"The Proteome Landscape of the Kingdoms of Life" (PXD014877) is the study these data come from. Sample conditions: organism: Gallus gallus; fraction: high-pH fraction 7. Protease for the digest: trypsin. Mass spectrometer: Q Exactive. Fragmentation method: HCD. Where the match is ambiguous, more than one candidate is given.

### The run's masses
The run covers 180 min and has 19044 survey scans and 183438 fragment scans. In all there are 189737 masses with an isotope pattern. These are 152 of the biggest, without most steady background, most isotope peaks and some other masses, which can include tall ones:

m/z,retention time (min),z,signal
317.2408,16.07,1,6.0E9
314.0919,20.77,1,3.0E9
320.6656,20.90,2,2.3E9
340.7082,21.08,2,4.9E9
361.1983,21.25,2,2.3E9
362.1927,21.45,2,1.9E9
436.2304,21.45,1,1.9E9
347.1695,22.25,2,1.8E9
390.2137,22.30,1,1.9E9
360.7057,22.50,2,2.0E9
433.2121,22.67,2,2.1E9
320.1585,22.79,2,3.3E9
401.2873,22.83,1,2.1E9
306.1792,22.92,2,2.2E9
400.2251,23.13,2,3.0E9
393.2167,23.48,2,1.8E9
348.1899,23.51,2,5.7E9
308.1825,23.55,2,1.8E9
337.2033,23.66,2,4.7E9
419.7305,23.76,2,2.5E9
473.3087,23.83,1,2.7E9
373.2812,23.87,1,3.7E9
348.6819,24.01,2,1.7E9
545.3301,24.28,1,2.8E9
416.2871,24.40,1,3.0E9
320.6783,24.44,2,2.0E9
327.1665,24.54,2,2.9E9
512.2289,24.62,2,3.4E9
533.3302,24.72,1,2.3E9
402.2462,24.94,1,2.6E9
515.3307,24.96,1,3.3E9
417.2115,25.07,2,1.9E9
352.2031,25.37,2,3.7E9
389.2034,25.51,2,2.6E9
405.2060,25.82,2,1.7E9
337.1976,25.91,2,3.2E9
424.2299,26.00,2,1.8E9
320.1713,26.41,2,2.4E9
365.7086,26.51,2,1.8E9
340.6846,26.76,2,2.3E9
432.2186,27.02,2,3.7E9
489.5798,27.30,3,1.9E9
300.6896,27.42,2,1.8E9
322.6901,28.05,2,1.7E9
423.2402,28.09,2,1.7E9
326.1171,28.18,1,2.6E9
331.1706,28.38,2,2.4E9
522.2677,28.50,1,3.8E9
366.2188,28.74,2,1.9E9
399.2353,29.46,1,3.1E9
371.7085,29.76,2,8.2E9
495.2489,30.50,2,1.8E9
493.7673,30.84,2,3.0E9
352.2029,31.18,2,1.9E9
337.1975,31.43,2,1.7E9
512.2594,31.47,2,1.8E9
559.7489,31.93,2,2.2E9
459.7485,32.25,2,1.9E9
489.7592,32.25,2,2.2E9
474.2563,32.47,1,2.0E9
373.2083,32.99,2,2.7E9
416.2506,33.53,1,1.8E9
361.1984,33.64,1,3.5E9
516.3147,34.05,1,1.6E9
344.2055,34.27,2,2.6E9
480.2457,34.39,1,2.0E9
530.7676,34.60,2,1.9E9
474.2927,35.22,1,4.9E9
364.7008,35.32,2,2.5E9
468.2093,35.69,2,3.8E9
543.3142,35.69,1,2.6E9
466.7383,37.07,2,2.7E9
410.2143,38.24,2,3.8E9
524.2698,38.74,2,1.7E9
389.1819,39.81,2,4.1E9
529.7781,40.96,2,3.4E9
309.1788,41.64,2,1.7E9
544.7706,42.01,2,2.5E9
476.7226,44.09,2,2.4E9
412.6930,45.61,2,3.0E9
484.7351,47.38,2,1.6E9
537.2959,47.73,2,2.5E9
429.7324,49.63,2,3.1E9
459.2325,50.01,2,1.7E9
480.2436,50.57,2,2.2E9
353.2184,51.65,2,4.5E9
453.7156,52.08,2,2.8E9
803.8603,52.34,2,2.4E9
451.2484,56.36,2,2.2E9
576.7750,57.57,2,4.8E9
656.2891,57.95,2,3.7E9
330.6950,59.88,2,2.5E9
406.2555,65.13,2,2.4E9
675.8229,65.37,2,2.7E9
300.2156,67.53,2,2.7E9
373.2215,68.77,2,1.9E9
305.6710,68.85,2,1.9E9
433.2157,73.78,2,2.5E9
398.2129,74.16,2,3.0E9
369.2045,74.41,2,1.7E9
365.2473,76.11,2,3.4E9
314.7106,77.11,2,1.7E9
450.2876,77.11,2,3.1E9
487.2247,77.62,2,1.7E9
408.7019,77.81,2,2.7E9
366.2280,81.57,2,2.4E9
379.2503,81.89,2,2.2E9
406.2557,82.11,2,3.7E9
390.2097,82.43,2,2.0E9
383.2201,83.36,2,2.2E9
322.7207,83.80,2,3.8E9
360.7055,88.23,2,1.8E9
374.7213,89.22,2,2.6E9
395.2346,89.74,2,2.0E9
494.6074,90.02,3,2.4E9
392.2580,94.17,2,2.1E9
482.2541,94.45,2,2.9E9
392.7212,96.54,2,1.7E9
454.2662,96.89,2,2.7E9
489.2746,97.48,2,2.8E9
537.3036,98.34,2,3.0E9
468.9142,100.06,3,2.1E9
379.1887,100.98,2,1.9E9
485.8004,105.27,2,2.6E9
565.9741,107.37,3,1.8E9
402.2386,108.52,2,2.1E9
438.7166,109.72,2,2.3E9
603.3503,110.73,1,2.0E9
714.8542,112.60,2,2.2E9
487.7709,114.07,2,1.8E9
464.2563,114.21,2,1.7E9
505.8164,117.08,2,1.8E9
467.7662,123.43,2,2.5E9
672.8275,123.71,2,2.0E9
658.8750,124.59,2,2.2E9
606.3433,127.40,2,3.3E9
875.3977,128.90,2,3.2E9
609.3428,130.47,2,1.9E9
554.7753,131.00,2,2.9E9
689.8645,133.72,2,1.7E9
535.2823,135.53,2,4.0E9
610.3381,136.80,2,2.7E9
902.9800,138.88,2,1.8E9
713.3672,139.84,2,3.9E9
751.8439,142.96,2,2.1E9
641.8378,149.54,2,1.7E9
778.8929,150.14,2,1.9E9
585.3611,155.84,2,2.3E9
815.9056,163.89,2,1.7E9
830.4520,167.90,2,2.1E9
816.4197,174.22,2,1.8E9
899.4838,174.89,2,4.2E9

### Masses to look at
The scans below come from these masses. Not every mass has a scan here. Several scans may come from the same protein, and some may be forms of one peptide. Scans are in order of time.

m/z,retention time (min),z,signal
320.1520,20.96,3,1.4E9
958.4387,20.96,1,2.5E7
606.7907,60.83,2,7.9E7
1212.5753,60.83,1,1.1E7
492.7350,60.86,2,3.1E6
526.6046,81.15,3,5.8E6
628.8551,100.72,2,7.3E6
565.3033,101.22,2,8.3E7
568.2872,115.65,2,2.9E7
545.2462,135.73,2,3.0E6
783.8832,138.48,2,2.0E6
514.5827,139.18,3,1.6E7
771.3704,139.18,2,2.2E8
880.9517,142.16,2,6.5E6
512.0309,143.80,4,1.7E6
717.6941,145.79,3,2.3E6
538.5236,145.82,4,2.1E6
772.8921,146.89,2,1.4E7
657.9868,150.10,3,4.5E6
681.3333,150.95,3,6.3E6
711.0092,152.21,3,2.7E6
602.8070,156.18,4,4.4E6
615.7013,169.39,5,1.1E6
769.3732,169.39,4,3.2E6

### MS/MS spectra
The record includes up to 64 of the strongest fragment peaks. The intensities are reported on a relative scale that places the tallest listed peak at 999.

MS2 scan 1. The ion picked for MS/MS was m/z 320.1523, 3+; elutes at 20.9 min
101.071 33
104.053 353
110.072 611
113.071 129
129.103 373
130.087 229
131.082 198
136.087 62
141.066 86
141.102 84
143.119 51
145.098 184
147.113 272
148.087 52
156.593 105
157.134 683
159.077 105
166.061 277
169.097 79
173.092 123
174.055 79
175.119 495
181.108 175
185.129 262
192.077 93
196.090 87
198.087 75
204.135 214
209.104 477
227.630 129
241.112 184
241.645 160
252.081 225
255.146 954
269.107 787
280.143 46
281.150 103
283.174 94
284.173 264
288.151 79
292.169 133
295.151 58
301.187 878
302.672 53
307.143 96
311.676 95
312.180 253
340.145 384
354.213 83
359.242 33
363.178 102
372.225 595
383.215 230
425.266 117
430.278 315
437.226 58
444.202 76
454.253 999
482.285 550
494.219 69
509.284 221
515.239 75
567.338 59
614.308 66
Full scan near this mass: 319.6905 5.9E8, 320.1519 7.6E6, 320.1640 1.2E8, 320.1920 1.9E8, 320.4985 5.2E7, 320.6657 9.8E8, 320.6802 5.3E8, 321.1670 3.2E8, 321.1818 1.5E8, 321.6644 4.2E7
Likeliest peptide: DM(+15.99)EIAAHR - 99%
From: Kelch like family member 2 (KLHL2, A0A8V0XWA3)
Fragment matches: 104.053 (M immonium), 110.072 (H immonium), 156.593 (y2++), 175.119 (y1), 227.630 (y4++), 280.143 (internal AAH), 284.173 (y5++), 295.151 (y2-NH3), 312.180 (y2), 383.215 (y3), 437.226 (y4-NH3), 454.253 (y4), 567.338 (y5)

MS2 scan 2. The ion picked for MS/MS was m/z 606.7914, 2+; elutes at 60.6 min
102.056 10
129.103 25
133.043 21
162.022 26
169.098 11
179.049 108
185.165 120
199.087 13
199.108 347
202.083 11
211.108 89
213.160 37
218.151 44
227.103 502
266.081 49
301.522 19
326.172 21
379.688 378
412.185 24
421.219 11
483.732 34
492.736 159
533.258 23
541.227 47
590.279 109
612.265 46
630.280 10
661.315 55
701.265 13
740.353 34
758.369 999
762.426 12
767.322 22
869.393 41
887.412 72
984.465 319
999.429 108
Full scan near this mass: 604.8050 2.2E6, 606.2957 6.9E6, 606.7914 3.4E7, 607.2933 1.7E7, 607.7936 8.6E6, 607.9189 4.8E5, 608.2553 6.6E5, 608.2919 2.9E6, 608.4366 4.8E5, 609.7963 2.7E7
Likeliest peptide: (+42.01)-SVPEPAGGEEAK - 99%
From: Adenosylhomocysteinase like 1 (AHCYL1, A0A8V1A1S6)
Fragment matches: 102.056 (a1), 129.103 (y1-H2O), 169.098 (internal PA), 199.108 (internal PE-CO), 211.108 (b2-H2O), 218.151 (y2), 227.103 (internal PE), 326.172 (b3), 379.688 (y8++), 412.185 (internal PAGGE), 483.732 (y10-H2O++), 492.736 (y10++), 533.258 (y5), 541.227 (internal PAGGEE), 590.279 (y6), 661.315 (y7), 740.353 (y8-H2O), 758.369 (y8), 887.412 (y9), 984.465 (y10)

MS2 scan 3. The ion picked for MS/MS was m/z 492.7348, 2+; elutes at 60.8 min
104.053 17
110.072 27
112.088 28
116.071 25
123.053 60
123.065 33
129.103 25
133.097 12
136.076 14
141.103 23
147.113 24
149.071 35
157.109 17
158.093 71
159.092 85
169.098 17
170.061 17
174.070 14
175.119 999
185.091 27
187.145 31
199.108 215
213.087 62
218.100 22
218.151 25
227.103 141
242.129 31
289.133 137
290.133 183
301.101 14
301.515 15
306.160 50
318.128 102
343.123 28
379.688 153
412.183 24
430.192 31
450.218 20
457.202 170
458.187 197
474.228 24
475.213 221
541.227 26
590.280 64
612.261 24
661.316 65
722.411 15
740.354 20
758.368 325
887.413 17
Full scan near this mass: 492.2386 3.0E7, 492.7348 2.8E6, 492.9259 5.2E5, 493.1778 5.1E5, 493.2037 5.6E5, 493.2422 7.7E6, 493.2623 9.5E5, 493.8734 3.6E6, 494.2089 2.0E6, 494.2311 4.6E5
Compared with scan 2, the neutral mass is about 228.11 Da lighter. The peaks in common include that scan's y2, y6, y7, y8, y8++ and y9.
Likeliest peptide: PEPAGGEEAK - 99%
From: Adenosylhomocysteinase like 1 (AHCYL1, A0A8V1A1S6)
Fragment matches: 129.103 (y1-H2O), 147.113 (y1), 199.108 (a2), 218.151 (y2), 227.103 (b2), 379.688 (y8++), 412.183 (internal PAGGE), 541.227 (internal PAGGEE), 590.280 (y6), 661.316 (y7), 740.354 (y8-H2O), 758.368 (y8), 887.413 (y9)

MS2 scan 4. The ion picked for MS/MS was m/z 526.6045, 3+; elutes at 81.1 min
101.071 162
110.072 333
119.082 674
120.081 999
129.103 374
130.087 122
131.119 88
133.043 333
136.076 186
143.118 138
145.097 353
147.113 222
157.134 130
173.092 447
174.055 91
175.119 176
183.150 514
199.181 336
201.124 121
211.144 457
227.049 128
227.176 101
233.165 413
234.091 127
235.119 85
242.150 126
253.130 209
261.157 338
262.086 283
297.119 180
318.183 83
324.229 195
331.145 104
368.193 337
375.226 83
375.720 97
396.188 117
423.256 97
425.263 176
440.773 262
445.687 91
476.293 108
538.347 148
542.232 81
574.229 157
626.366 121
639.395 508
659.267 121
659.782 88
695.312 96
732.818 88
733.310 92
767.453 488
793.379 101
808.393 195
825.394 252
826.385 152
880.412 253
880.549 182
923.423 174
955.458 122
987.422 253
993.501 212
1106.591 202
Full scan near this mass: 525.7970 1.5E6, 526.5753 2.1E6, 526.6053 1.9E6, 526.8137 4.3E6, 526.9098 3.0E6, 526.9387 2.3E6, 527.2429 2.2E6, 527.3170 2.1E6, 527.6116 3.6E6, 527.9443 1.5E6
Likeliest peptide: TC(+57.02)PIIISSTAHYSK - 90%
From: Threonine synthase like 1 (THNSL1, A0A8V0XEU1)
Fragment matches: 110.072 (H immonium), 129.103 (y1-H2O), 130.087 (y1-NH3), 133.043 (C(cam) immonium), 136.076 (Y immonium), 147.113 (y1), 234.091 (a2), 262.086 (b2), 331.145 (a3), 793.379 (y7), 880.412 (y8), 993.501 (y9), 1106.591 (y10)

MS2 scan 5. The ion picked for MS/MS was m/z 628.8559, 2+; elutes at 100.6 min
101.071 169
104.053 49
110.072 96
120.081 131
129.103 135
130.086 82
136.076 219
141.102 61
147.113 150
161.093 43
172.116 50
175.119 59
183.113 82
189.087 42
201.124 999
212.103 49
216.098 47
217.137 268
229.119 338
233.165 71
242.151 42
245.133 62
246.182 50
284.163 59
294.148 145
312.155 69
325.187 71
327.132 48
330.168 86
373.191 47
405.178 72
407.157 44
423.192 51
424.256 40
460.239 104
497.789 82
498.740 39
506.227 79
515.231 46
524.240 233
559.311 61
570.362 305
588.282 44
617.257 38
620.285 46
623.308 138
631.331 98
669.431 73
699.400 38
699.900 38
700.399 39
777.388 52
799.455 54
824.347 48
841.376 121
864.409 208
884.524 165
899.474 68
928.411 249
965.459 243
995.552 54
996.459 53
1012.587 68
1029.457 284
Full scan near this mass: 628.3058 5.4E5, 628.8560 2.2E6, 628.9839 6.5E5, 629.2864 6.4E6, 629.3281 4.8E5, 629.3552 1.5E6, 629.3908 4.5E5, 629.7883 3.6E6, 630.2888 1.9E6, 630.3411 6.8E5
Likeliest peptide: MLQSQVPNIVK - 99%
From: Cullin-associated NEDD8-dissociated protein 1 (CAND1, Q86VP6, Homo sapiens)
Fragment matches: 101.071 (Q immonium), 104.053 (M immonium), 129.103 (y1-H2O), 130.086 (y1-NH3), 147.113 (y1), 217.137 (a2), 245.133 (b2), 246.182 (y2), 325.187 (internal QVP), 373.191 (b3), 424.256 (internal VPNI), 497.789 (y9-H2O++), 570.362 (y5), 588.282 (b5), 669.431 (y6), 884.524 (y8), 995.552 (y9-NH3), 1012.587 (y9)

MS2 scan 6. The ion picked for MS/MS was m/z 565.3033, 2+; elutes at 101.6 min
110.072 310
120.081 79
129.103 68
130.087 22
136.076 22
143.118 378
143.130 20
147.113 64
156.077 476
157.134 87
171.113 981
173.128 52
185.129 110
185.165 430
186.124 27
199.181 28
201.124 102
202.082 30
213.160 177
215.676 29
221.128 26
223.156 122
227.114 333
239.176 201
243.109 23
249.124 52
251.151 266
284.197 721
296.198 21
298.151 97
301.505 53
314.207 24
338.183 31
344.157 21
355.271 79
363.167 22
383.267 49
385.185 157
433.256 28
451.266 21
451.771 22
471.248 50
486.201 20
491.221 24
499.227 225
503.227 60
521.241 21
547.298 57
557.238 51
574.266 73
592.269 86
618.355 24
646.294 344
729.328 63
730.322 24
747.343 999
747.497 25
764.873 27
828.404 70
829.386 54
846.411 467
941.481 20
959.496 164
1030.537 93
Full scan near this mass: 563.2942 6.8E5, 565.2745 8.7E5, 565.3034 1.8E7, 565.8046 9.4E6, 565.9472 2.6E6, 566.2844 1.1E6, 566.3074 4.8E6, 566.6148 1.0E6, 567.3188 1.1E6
Likeliest peptide: VALVTFNSAAH - 99%
From: Cullin-associated NEDD8-dissociated protein 1 (CAND1, Q86VP6, Homo sapiens)
Fragment matches: 110.072 (H immonium), 120.081 (F immonium), 143.118 (a2), 156.077 (y1), 157.134 (internal AL-CO), 171.113 (b2), 173.128 (internal VT-CO), 185.129 (internal AL), 185.165 (internal LV-CO), 201.124 (internal VT), 202.082 (internal NS), 213.160 (internal LV), 221.128 (internal TF-CO), 227.114 (y2), 249.124 (internal TF), 284.197 (b3), 296.198 (internal LVT-H2O), 298.151 (y3), 314.207 (internal LVT), 344.157 (internal NSAA), 355.271 (a4), 363.167 (internal TFN), 383.267 (b4), 385.185 (y4), 471.248 (y9-H2O++), 499.227 (y5), 646.294 (y6), 729.328 (y7-H2O), 730.322 (y7-NH3), 747.343 (y7), 828.404 (y8-H2O), 829.386 (y8-NH3), 846.411 (y8), 941.481 (y9-H2O), 959.496 (y9), 1030.537 (y10)

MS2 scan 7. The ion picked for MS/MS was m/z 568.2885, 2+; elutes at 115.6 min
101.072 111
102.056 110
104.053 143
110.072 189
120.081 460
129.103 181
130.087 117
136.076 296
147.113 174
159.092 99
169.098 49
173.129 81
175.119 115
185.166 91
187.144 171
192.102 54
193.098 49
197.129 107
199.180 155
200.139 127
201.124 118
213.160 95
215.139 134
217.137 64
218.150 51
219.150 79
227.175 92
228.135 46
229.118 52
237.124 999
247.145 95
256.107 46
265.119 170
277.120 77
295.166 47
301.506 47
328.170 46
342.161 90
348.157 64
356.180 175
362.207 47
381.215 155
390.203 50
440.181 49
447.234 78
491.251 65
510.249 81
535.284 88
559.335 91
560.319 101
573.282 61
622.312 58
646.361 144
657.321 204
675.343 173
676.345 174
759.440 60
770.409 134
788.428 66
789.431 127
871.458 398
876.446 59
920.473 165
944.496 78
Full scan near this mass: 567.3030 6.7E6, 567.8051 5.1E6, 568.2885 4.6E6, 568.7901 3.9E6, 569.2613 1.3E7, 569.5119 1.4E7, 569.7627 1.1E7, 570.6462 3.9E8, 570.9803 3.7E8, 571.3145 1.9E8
Likeliest peptide: TYTLFEYAK - 99%
From: RWD domain-containing protein 4 (RWDD4, Q6NW29, Homo sapiens)
Fragment matches: 102.056 (E immonium), 120.081 (F immonium), 129.103 (y1-H2O), 130.087 (y1-NH3), 136.076 (Y immonium), 147.113 (y1), 187.144 (internal TL-CO), 197.129 (internal TL-H2O), 200.139 (y2-H2O), 201.124 (y2-NH3), 215.139 (internal TL), 218.150 (y2), 237.124 (a2), 265.119 (b2), 277.120 (internal FE), 348.157 (b3-H2O), 362.207 (internal TLF), 381.215 (y3), 390.203 (internal LFE), 440.181 (internal FEY), 491.251 (internal TLFE), 657.321 (y5), 770.409 (y6), 871.458 (y7)

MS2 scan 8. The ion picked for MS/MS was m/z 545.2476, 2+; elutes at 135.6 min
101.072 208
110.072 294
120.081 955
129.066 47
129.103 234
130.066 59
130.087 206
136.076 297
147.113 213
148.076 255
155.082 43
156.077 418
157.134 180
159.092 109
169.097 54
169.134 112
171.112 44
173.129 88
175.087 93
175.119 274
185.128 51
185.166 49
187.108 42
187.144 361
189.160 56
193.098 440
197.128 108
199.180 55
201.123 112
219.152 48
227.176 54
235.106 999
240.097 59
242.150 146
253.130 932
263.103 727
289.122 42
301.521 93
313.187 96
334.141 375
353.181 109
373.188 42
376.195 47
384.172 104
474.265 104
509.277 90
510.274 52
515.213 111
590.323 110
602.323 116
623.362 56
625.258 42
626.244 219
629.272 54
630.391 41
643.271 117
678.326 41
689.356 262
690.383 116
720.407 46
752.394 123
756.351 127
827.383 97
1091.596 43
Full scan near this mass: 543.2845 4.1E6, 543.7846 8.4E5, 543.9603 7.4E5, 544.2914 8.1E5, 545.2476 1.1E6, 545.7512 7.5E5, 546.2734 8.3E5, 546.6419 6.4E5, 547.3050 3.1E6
Likeliest peptide: DFALQMMPH - 99%
From: Threonine synthase like 1 (THNSL1, A0A8V0XEU1)
Fragment matches: 101.072 (Q immonium), 110.072 (H immonium), 120.081 (F immonium), 156.077 (y1), 157.134 (internal AL-CO), 185.128 (internal AL), 235.106 (a2), 242.150 (internal LQ), 253.130 (y2), 263.103 (b2), 313.187 (internal ALQ), 334.141 (b3), 384.172 (y3), 515.213 (y4), 626.244 (y5-NH3), 643.271 (y5), 756.351 (y6), 827.383 (y7)

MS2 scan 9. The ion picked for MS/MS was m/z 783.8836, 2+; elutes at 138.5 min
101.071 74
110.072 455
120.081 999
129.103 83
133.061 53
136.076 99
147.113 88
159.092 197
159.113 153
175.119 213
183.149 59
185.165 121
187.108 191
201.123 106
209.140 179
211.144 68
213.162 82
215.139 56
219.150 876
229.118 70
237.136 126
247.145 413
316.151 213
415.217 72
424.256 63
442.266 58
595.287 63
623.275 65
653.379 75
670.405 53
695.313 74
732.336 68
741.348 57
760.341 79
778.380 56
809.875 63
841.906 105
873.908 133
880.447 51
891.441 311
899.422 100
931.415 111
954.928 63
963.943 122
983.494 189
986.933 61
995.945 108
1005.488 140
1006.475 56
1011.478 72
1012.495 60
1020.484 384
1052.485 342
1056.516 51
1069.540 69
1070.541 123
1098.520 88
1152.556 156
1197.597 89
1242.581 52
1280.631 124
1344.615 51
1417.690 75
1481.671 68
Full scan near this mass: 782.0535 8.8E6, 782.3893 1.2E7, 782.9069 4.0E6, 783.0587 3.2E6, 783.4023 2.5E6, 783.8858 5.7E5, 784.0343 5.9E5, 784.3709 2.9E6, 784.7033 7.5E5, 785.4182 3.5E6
Likeliest peptide: SVEVFNPVTC(+57.02)TWK - 95%
From: Kelch like family member 2 (KLHL2, A0A8V0XWA3)
Fragment matches: 120.081 (F immonium), 129.103 (y1-H2O), 147.113 (y1), 159.092 (W immonium), 159.113 (a2), 187.108 (b2), 316.151 (b3), 415.217 (b4), 695.313 (y5), 891.441 (y7), 1005.488 (y8), 1152.556 (y9)

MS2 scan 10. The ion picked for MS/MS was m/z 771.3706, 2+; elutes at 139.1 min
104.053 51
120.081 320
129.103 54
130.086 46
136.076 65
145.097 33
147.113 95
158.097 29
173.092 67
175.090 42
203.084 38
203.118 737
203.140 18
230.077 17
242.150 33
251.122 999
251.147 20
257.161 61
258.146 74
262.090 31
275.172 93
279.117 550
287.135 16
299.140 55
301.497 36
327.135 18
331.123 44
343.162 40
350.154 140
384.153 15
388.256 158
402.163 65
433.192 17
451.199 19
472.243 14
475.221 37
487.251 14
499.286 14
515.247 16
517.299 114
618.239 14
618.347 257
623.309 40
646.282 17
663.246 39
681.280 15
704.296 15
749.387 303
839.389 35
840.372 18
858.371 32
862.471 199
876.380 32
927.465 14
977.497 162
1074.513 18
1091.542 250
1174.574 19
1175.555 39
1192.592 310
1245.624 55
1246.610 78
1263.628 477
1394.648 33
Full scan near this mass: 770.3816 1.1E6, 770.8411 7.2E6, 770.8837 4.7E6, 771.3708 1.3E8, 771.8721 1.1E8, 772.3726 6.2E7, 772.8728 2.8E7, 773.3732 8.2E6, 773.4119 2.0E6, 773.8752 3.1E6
Likeliest peptide: FMATNDLMTELQK - 99%
From: Cullin-associated NEDD8-dissociated protein 1 (CAND1, Q86VP6, Homo sapiens)
Fragment matches: 104.053 (M immonium), 120.081 (F immonium), 129.103 (y1-H2O), 130.086 (y1-NH3), 145.097 (internal AT-CO), 147.113 (y1), 173.092 (internal AT), 175.090 (internal MA-CO), 203.084 (internal MA), 230.077 (internal ND), 242.150 (internal LQ), 251.122 (a2), 257.161 (y2-H2O), 258.146 (y2-NH3), 275.172 (y2), 279.117 (b2), 287.135 (internal ATN), 331.123 (internal TND), 343.162 (internal NDL), 350.154 (b3), 388.256 (y3), 402.163 (internal ATND), 433.192 (b4-H2O), 451.199 (b4), 472.243 (internal TELQ), 475.221 (internal LMTE), 499.286 (y4-H2O), 517.299 (y4), 618.347 (y5), 623.309 (y11-H2O++), 663.246 (b6-NH3), 749.387 (y6), 862.471 (y7), 977.497 (y8), 1074.513 (y9-NH3), 1091.542 (y9), 1174.574 (y10-H2O), 1175.555 (y10-NH3), 1192.592 (y10), 1245.624 (y11-H2O), 1246.610 (y11-NH3), 1263.628 (y11)

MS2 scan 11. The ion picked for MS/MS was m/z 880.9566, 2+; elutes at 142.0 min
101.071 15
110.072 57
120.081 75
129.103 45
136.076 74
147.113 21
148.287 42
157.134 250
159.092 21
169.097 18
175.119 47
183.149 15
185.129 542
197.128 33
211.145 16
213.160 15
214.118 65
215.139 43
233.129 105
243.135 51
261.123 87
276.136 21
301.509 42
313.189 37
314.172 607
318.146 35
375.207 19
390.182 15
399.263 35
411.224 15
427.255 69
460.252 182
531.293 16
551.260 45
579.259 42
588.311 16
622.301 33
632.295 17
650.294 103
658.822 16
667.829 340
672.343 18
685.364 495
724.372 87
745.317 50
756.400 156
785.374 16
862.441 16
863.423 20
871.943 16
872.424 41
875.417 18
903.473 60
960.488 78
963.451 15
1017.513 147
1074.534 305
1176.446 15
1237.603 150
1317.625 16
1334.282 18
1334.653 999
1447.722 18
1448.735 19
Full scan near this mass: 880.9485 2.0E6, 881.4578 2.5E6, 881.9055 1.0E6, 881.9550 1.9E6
Likeliest peptide: ALELPYGGGFAPGAPTSR - 90%
From: Early growth response 2 (KROX20, Q98T82)
Fragment matches: 120.081 (F immonium), 136.076 (Y immonium), 157.134 (a2), 169.097 (internal AP), 175.119 (y1), 183.149 (internal LP-CO), 185.129 (b2), 211.145 (internal LP), 215.139 (internal LE-CO), 233.129 (internal PY-CO), 243.135 (internal LE), 261.123 (internal PY), 276.136 (internal GFA), 314.172 (b3), 318.146 (internal PYG), 399.263 (a4), 427.255 (b4), 460.252 (y4), 531.293 (y5), 579.259 (internal PYGGGF), 588.311 (y6), 658.822 (y14-H2O++), 667.829 (y14++), 685.364 (y7), 724.372 (y15++), 756.400 (y8), 871.943 (precursor-H2O++), 903.473 (y9), 960.488 (y10), 1017.513 (y11), 1074.534 (y12), 1237.603 (y13), 1317.625 (y14-NH3), 1334.653 (y14)

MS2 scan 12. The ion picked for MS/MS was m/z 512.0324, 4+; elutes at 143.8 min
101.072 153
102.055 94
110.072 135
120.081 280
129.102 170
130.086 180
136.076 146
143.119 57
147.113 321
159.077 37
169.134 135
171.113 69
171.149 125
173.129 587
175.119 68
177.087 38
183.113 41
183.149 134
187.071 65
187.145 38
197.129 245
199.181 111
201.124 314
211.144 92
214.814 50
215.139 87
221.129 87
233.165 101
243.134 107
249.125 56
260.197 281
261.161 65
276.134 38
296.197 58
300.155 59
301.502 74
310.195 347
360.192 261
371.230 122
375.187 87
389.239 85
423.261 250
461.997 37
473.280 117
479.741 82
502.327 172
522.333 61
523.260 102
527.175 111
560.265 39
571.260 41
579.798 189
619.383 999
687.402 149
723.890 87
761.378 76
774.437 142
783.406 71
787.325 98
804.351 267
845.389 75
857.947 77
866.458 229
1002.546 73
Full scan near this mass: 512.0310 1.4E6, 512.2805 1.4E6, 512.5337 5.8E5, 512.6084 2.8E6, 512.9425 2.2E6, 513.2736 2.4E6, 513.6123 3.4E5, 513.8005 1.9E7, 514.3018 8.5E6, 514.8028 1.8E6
Likeliest peptide: LSLGEVGHHIDLSGQLELK - 50% / LSLGEVGHHIDLSGQIELK - 50%
From: Cullin-associated NEDD8-dissociated protein 1 (CAND1, Q86VP6, Homo sapiens)
Fragment matches, assuming the first: 101.072 (Q immonium), 102.055 (E immonium), 110.072 (H immonium), 129.102 (y1-H2O), 130.086 (y1-NH3), 147.113 (y1), 173.129 (a2), 183.113 (b2-H2O), 201.124 (b2), 260.197 (y2), 296.197 (b3-H2O), 300.155 (internal LGE), 371.230 (b4), 389.239 (y3), 502.327 (y4), 579.798 (b11++), 687.402 (y6), 723.890 (y13++), 774.437 (y7), 857.947 (y16-NH3++), 866.458 (y16++), 1002.546 (y9)

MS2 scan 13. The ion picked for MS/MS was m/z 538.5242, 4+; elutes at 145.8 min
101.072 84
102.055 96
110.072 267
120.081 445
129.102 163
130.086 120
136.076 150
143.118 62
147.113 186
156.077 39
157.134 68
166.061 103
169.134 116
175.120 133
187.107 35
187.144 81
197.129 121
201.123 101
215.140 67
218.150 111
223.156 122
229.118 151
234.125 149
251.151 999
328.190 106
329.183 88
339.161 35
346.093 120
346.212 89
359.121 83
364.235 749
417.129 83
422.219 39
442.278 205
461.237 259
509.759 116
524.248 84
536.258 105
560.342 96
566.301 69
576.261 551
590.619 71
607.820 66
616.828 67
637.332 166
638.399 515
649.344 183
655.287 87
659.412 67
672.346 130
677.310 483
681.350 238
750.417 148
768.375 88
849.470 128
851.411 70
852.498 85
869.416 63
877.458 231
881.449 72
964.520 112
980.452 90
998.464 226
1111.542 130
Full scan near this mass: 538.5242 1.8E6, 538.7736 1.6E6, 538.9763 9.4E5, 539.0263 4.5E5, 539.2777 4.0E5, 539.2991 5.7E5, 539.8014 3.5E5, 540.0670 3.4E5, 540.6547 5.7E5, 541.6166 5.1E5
Likeliest peptide: LHLPSFDAHLTELTDDQAK - 99%
From: Adenosylhomocysteinase like 1 (AHCYL1, A0A8V1A1S6)
Fragment matches: 101.072 (Q immonium), 102.055 (E immonium), 110.072 (H immonium), 120.081 (F immonium), 129.102 (y1-H2O), 130.086 (y1-NH3), 147.113 (y1), 187.144 (internal LT-CO), 197.129 (internal LT-H2O), 201.123 (y2-NH3), 215.140 (internal LT), 218.150 (y2), 223.156 (a2), 251.151 (b2), 329.183 (y3-NH3), 339.161 (y6++), 346.212 (y3), 359.121 (internal DDQ), 364.235 (b3), 461.237 (y4), 509.759 (b9++), 566.301 (b10++), 576.261 (y5), 607.820 (b11-H2O++), 616.828 (b11++), 655.287 (internal PSFDAH), 672.346 (b12-H2O++), 677.310 (y6), 681.350 (b12++), 881.449 (b8)

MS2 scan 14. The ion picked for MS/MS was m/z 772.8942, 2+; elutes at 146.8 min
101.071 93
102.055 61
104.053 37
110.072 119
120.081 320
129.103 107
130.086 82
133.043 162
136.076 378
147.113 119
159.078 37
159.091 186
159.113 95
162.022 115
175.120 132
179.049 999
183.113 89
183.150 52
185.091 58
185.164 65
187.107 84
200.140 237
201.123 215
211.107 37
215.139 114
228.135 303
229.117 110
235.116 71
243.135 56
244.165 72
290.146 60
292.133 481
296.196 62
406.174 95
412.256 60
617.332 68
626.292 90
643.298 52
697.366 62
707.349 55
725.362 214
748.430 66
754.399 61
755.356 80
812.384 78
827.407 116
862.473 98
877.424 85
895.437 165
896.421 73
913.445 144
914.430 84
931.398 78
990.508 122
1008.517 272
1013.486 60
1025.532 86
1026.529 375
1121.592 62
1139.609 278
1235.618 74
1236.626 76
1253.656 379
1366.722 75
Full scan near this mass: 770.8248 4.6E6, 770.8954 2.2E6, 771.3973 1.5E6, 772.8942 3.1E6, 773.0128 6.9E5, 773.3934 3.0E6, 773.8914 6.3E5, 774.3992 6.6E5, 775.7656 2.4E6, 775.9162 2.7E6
Likeliest peptide: EVYPHVSTIINIC(+57.02) - 99%
From: Cullin-associated NEDD8-dissociated protein 1 (CAND1, Q86VP6, Homo sapiens)
Fragment matches: 102.055 (a1), 110.072 (H immonium), 133.043 (C(cam) immonium), 136.076 (Y immonium), 159.113 (internal VS-CO), 179.049 (y1), 187.107 (internal VS), 200.140 (internal IN-CO), 201.123 (a2), 211.107 (b2-H2O), 215.139 (internal TI), 228.135 (internal IN), 229.117 (b2), 292.133 (y2), 406.174 (y3), 626.292 (b5), 697.366 (a6), 707.349 (b6-H2O), 725.362 (b6), 812.384 (b7), 895.437 (b8-H2O), 913.445 (b8), 1008.517 (b9-H2O), 1026.529 (b9), 1121.592 (b10-H2O), 1139.609 (b10), 1235.618 (b11-H2O), 1236.626 (b11-NH3), 1253.656 (b11), 1366.722 (b12)

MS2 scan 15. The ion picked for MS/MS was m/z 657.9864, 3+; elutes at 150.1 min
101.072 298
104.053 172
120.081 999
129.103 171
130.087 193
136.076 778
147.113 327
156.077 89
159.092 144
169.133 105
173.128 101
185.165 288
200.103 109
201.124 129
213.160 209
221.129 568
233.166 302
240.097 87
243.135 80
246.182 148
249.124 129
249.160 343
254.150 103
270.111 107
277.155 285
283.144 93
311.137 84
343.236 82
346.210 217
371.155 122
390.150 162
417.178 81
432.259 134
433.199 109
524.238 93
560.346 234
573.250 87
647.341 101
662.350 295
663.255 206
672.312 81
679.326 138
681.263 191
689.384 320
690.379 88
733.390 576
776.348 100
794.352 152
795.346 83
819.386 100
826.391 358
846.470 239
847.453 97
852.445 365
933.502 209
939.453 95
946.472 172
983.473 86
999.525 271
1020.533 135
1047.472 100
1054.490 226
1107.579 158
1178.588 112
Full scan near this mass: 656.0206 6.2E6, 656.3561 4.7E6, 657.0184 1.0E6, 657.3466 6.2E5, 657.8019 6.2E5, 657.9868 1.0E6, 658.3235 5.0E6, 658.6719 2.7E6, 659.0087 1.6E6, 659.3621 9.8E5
Likeliest peptide: TFGC(+57.02)GSAIASSSLATEWVK - 99%
From: Iron-sulfur cluster assembly enzyme IscU (IscU, Q9VHK6, Drosophila melanogaster)
Fragment matches: 120.081 (F immonium), 129.103 (y1-H2O), 130.087 (y1-NH3), 147.113 (y1), 159.092 (W immonium), 221.129 (a2), 246.182 (y2), 249.124 (b2), 417.178 (internal TEW), 432.259 (y3), 662.350 (y5), 663.255 (b7-H2O), 681.263 (b7), 733.390 (y6), 776.348 (b8-H2O), 794.352 (b8), 846.470 (y7), 933.502 (y8), 1020.533 (y9), 1107.579 (y10), 1178.588 (y11)

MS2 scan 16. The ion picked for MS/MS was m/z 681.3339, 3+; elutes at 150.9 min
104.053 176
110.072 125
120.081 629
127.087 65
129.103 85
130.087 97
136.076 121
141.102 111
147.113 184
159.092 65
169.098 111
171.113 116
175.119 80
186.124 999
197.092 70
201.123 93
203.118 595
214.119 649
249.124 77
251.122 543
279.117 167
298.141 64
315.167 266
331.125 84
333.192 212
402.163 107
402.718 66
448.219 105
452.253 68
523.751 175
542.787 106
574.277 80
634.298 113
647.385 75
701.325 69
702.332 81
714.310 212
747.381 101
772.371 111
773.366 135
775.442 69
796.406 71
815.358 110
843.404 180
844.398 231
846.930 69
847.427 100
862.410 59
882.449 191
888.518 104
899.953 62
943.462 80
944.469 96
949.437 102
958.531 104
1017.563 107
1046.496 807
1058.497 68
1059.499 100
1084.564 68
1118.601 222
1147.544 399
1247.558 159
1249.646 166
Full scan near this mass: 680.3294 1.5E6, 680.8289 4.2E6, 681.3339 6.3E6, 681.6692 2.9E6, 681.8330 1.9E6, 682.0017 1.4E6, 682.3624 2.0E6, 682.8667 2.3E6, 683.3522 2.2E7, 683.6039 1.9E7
Compared with scan 10, this peptide measures about 500.25 Da heavier. Recurring here: that scan's b2 and y1. Moved by the same mass: that scan's y3 to 888.518 (y7 here), y4 to 1017.563 (y8 here), y5 to 1118.601 (y9 here), y6 to 1249.646 (y10 here).
Likeliest peptide: FMATNDLMTELQK(+57.02)DSIK - 70%
From: Cullin-associated NEDD8-dissociated protein 1 (CAND1, Q86VP6, Homo sapiens), if the peptide is right
Fragment matches: 104.053 (M immonium), 120.081 (F immonium), 129.103 (y1-H2O), 130.087 (y1-NH3), 147.113 (y1), 251.122 (a2), 279.117 (b2), 331.125 (internal TND), 402.163 (internal ATND), 796.406 (y13++), 846.930 (y14++), 847.427 (y14++ isotope), 882.449 (y15++), 888.518 (y7), 1017.563 (y8), 1118.601 (y9), 1249.646 (y10)

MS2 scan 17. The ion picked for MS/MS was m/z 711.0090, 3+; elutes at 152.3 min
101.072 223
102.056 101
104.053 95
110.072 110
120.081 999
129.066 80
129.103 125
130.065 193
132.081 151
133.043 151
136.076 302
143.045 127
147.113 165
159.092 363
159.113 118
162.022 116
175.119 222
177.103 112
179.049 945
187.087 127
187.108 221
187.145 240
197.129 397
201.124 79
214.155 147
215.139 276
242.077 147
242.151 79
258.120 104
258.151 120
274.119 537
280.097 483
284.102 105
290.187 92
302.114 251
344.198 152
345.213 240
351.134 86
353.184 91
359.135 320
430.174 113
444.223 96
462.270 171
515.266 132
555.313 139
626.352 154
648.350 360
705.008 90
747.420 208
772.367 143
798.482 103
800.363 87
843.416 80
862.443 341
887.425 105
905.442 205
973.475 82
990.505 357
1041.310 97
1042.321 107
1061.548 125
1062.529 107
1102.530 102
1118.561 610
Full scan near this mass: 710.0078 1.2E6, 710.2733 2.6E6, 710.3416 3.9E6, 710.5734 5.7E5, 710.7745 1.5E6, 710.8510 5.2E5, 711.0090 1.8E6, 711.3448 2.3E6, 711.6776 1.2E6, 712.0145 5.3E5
Likeliest peptide: QIQFADDMQEFTK(+57.02)FPTK - 30%
From: Adenosylhomocysteinase like 1 (AHCYL1, A0A8V1A1S6), if the peptide is right
Fragment matches: 101.072 (a1), 102.056 (E immonium), 104.053 (M immonium), 120.081 (F immonium), 129.103 (y1-H2O), 147.113 (y1), 214.155 (a2), 242.151 (b2), 345.213 (y3), 353.184 (b3-NH3), 705.008 (precursor-H2O+++), 772.367 (y12++), 800.363 (b7-H2O)

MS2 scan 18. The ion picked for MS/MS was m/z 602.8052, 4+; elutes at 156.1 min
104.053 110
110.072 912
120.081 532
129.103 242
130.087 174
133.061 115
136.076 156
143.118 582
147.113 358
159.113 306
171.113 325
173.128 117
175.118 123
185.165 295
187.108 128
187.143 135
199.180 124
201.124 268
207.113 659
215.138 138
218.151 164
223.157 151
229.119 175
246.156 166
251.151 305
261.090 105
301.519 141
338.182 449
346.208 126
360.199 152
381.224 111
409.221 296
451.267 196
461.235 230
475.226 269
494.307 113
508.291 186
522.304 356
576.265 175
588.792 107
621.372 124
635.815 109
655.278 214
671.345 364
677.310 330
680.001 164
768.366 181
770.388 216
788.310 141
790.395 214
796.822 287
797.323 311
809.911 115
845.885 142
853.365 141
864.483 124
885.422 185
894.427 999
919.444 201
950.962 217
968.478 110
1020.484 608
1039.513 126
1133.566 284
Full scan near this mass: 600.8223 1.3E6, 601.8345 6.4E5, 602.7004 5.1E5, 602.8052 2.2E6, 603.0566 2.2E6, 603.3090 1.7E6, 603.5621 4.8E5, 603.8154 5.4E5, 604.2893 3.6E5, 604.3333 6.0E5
Compared with scan 13, this peptide measures about 257.12 Da heavier. The peaks in common include scan 13's y1, y2, y3, y4, y5 and y6. Shifted by that mass, divided by the ion's charge: scan 13's b3 to 621.372 (b6 here), b12++ to 809.911 (b15++ here).
Likeliest peptide: VASLHLPSFDAHLTELTDDQAK - 99%
From: Adenosylhomocysteinase like 1 (AHCYL1, A0A8V1A1S6)
Fragment matches: 110.072 (H immonium), 120.081 (F immonium), 129.103 (y1-H2O), 130.087 (y1-NH3), 143.118 (a2), 147.113 (y1), 171.113 (b2), 187.143 (internal LT-CO), 201.124 (y2-NH3), 215.138 (internal LT), 218.151 (y2), 223.157 (internal LH-CO), 251.151 (internal LH), 338.182 (internal SLH), 346.208 (y3), 409.221 (internal ASLH), 451.267 (internal SLHL), 461.235 (y4), 508.291 (b5), 576.265 (y5), 621.372 (b6), 635.815 (y11++), 671.345 (y12++), 677.310 (y6), 680.001 (y18+++), 770.388 (y21+++), 790.395 (y7), 809.911 (b15++), 845.885 (y15++), 885.422 (y16-H2O++), 894.427 (y16++), 919.444 (y8), 950.962 (y17++), 1020.484 (y9), 1133.566 (y10)

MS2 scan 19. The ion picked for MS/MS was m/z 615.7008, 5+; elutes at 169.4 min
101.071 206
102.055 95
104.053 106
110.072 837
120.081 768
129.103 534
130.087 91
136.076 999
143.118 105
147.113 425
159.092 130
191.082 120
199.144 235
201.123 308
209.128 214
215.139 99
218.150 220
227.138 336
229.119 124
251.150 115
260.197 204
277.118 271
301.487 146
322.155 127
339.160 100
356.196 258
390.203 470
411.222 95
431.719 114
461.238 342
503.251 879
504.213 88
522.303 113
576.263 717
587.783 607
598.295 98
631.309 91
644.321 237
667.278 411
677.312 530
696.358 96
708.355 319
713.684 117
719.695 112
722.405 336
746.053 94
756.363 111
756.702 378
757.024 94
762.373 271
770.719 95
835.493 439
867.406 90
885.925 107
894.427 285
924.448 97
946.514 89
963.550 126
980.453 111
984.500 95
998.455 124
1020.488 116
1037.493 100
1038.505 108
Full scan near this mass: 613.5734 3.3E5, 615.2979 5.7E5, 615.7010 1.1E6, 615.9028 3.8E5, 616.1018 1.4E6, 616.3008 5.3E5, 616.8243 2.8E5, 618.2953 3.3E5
Against scan 18, the neutral mass is about 666.28 Da heavier. Recurring here: scan 18's y1, y2, y4, y5, y6, y9 and y16++.
Likeliest peptide: KMDEYVASLHLPSFDAHLTELTDDQAK - 99%
From: Adenosylhomocysteinase like 1 (AHCYL1, A0A8V1A1S6)
Fragment matches: 101.071 (Q immonium), 102.055 (E immonium), 104.053 (M immonium), 110.072 (H immonium), 120.081 (F immonium), 129.103 (y1-H2O), 130.087 (y1-NH3), 136.076 (Y immonium), 147.113 (y1), 201.123 (y2-NH3), 215.139 (internal LT), 218.150 (y2), 251.150 (internal LH), 339.160 (y6++), 461.238 (y4), 504.213 (b4), 576.263 (y5), 587.783 (b10++), 644.321 (b11++), 667.278 (b5), 677.312 (y6), 762.373 (b20+++), 894.427 (y16++), 1020.488 (y9), 1037.493 (b9), 1038.505 (b9 isotope)

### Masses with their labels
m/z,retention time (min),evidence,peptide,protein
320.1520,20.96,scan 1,DM(+15.99)EIAAHR,KLHL2
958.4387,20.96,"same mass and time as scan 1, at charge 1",DM(+15.99)EIAAHR,KLHL2
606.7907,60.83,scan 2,(+42.01)-SVPEPAGGEEAK,AHCYL1
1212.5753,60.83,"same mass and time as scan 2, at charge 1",(+42.01)-SVPEPAGGEEAK,AHCYL1
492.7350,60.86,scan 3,PEPAGGEEAK,AHCYL1
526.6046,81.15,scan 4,TC(+57.02)PIIISSTAHYSK,THNSL1
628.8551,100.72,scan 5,MLQSQVPNIVK,CAND1
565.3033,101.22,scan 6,VALVTFNSAAH,CAND1
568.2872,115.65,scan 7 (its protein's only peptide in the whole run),TYTLFEYAK,RWDD4 (rests on one peptide)
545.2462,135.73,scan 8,DFALQMMPH,THNSL1
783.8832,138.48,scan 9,SVEVFNPVTC(+57.02)TWK,KLHL2
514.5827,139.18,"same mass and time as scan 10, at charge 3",FMATNDLMTELQK,CAND1
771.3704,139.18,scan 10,FMATNDLMTELQK,CAND1
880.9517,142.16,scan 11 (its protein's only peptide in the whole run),ALELPYGGGFAPGAPTSR,KROX20 (rests on one peptide)
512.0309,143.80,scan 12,LSLGEVGHHIDLSGQLELK (I or L uncertain),CAND1
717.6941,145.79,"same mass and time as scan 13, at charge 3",LHLPSFDAHLTELTDDQAK,AHCYL1
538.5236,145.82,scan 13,LHLPSFDAHLTELTDDQAK,AHCYL1
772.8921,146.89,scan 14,EVYPHVSTIINIC(+57.02),CAND1
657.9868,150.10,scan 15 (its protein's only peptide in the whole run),TFGC(+57.02)GSAIASSSLATEWVK,IscU (rests on one peptide)
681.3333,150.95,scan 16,FMATNDLMTELQK(+57.02)DSIK (uncertain),"CAND1, if the peptide is right"
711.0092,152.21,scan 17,QIQFADDMQEFTK(+57.02)FPTK (only a guess),"AHCYL1, if the peptide is right"
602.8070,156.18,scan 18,VASLHLPSFDAHLTELTDDQAK,AHCYL1
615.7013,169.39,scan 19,KMDEYVASLHLPSFDAHLTELTDDQAK,AHCYL1
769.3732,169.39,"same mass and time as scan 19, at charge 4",KMDEYVASLHLPSFDAHLTELTDDQAK,AHCYL1

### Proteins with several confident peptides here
- Scans 1 and 9: 2 peptides of Kelch like family member 2 (KLHL2, A0A8V0XWA3). These scans cover residues 63-70 and 525-537 of its 606 residues.
- Scans 2, 3, 13, 18 and 19: 5 peptides of Adenosylhomocysteinase like 1 (AHCYL1, A0A8V1A1S6). These scans cover residues 82-93 and 563-589 of its 606 residues. Scan 17 may belong here too.
- Scans 4 and 8: 2 peptides of Threonine synthase like 1 (THNSL1, A0A8V0XEU1). These scans cover residues 340-348 and 645-658 of its 734 residues.
- Scans 5, 6, 10, 12 and 14: 5 peptides of Cullin-associated NEDD8-dissociated protein 1 (CAND1, Q86VP6, Homo sapiens). These scans cover residues 24-36, 289-301, 427-437, 840-858 and 1025-1035 of its 1230 residues. Scan 16 may belong here too.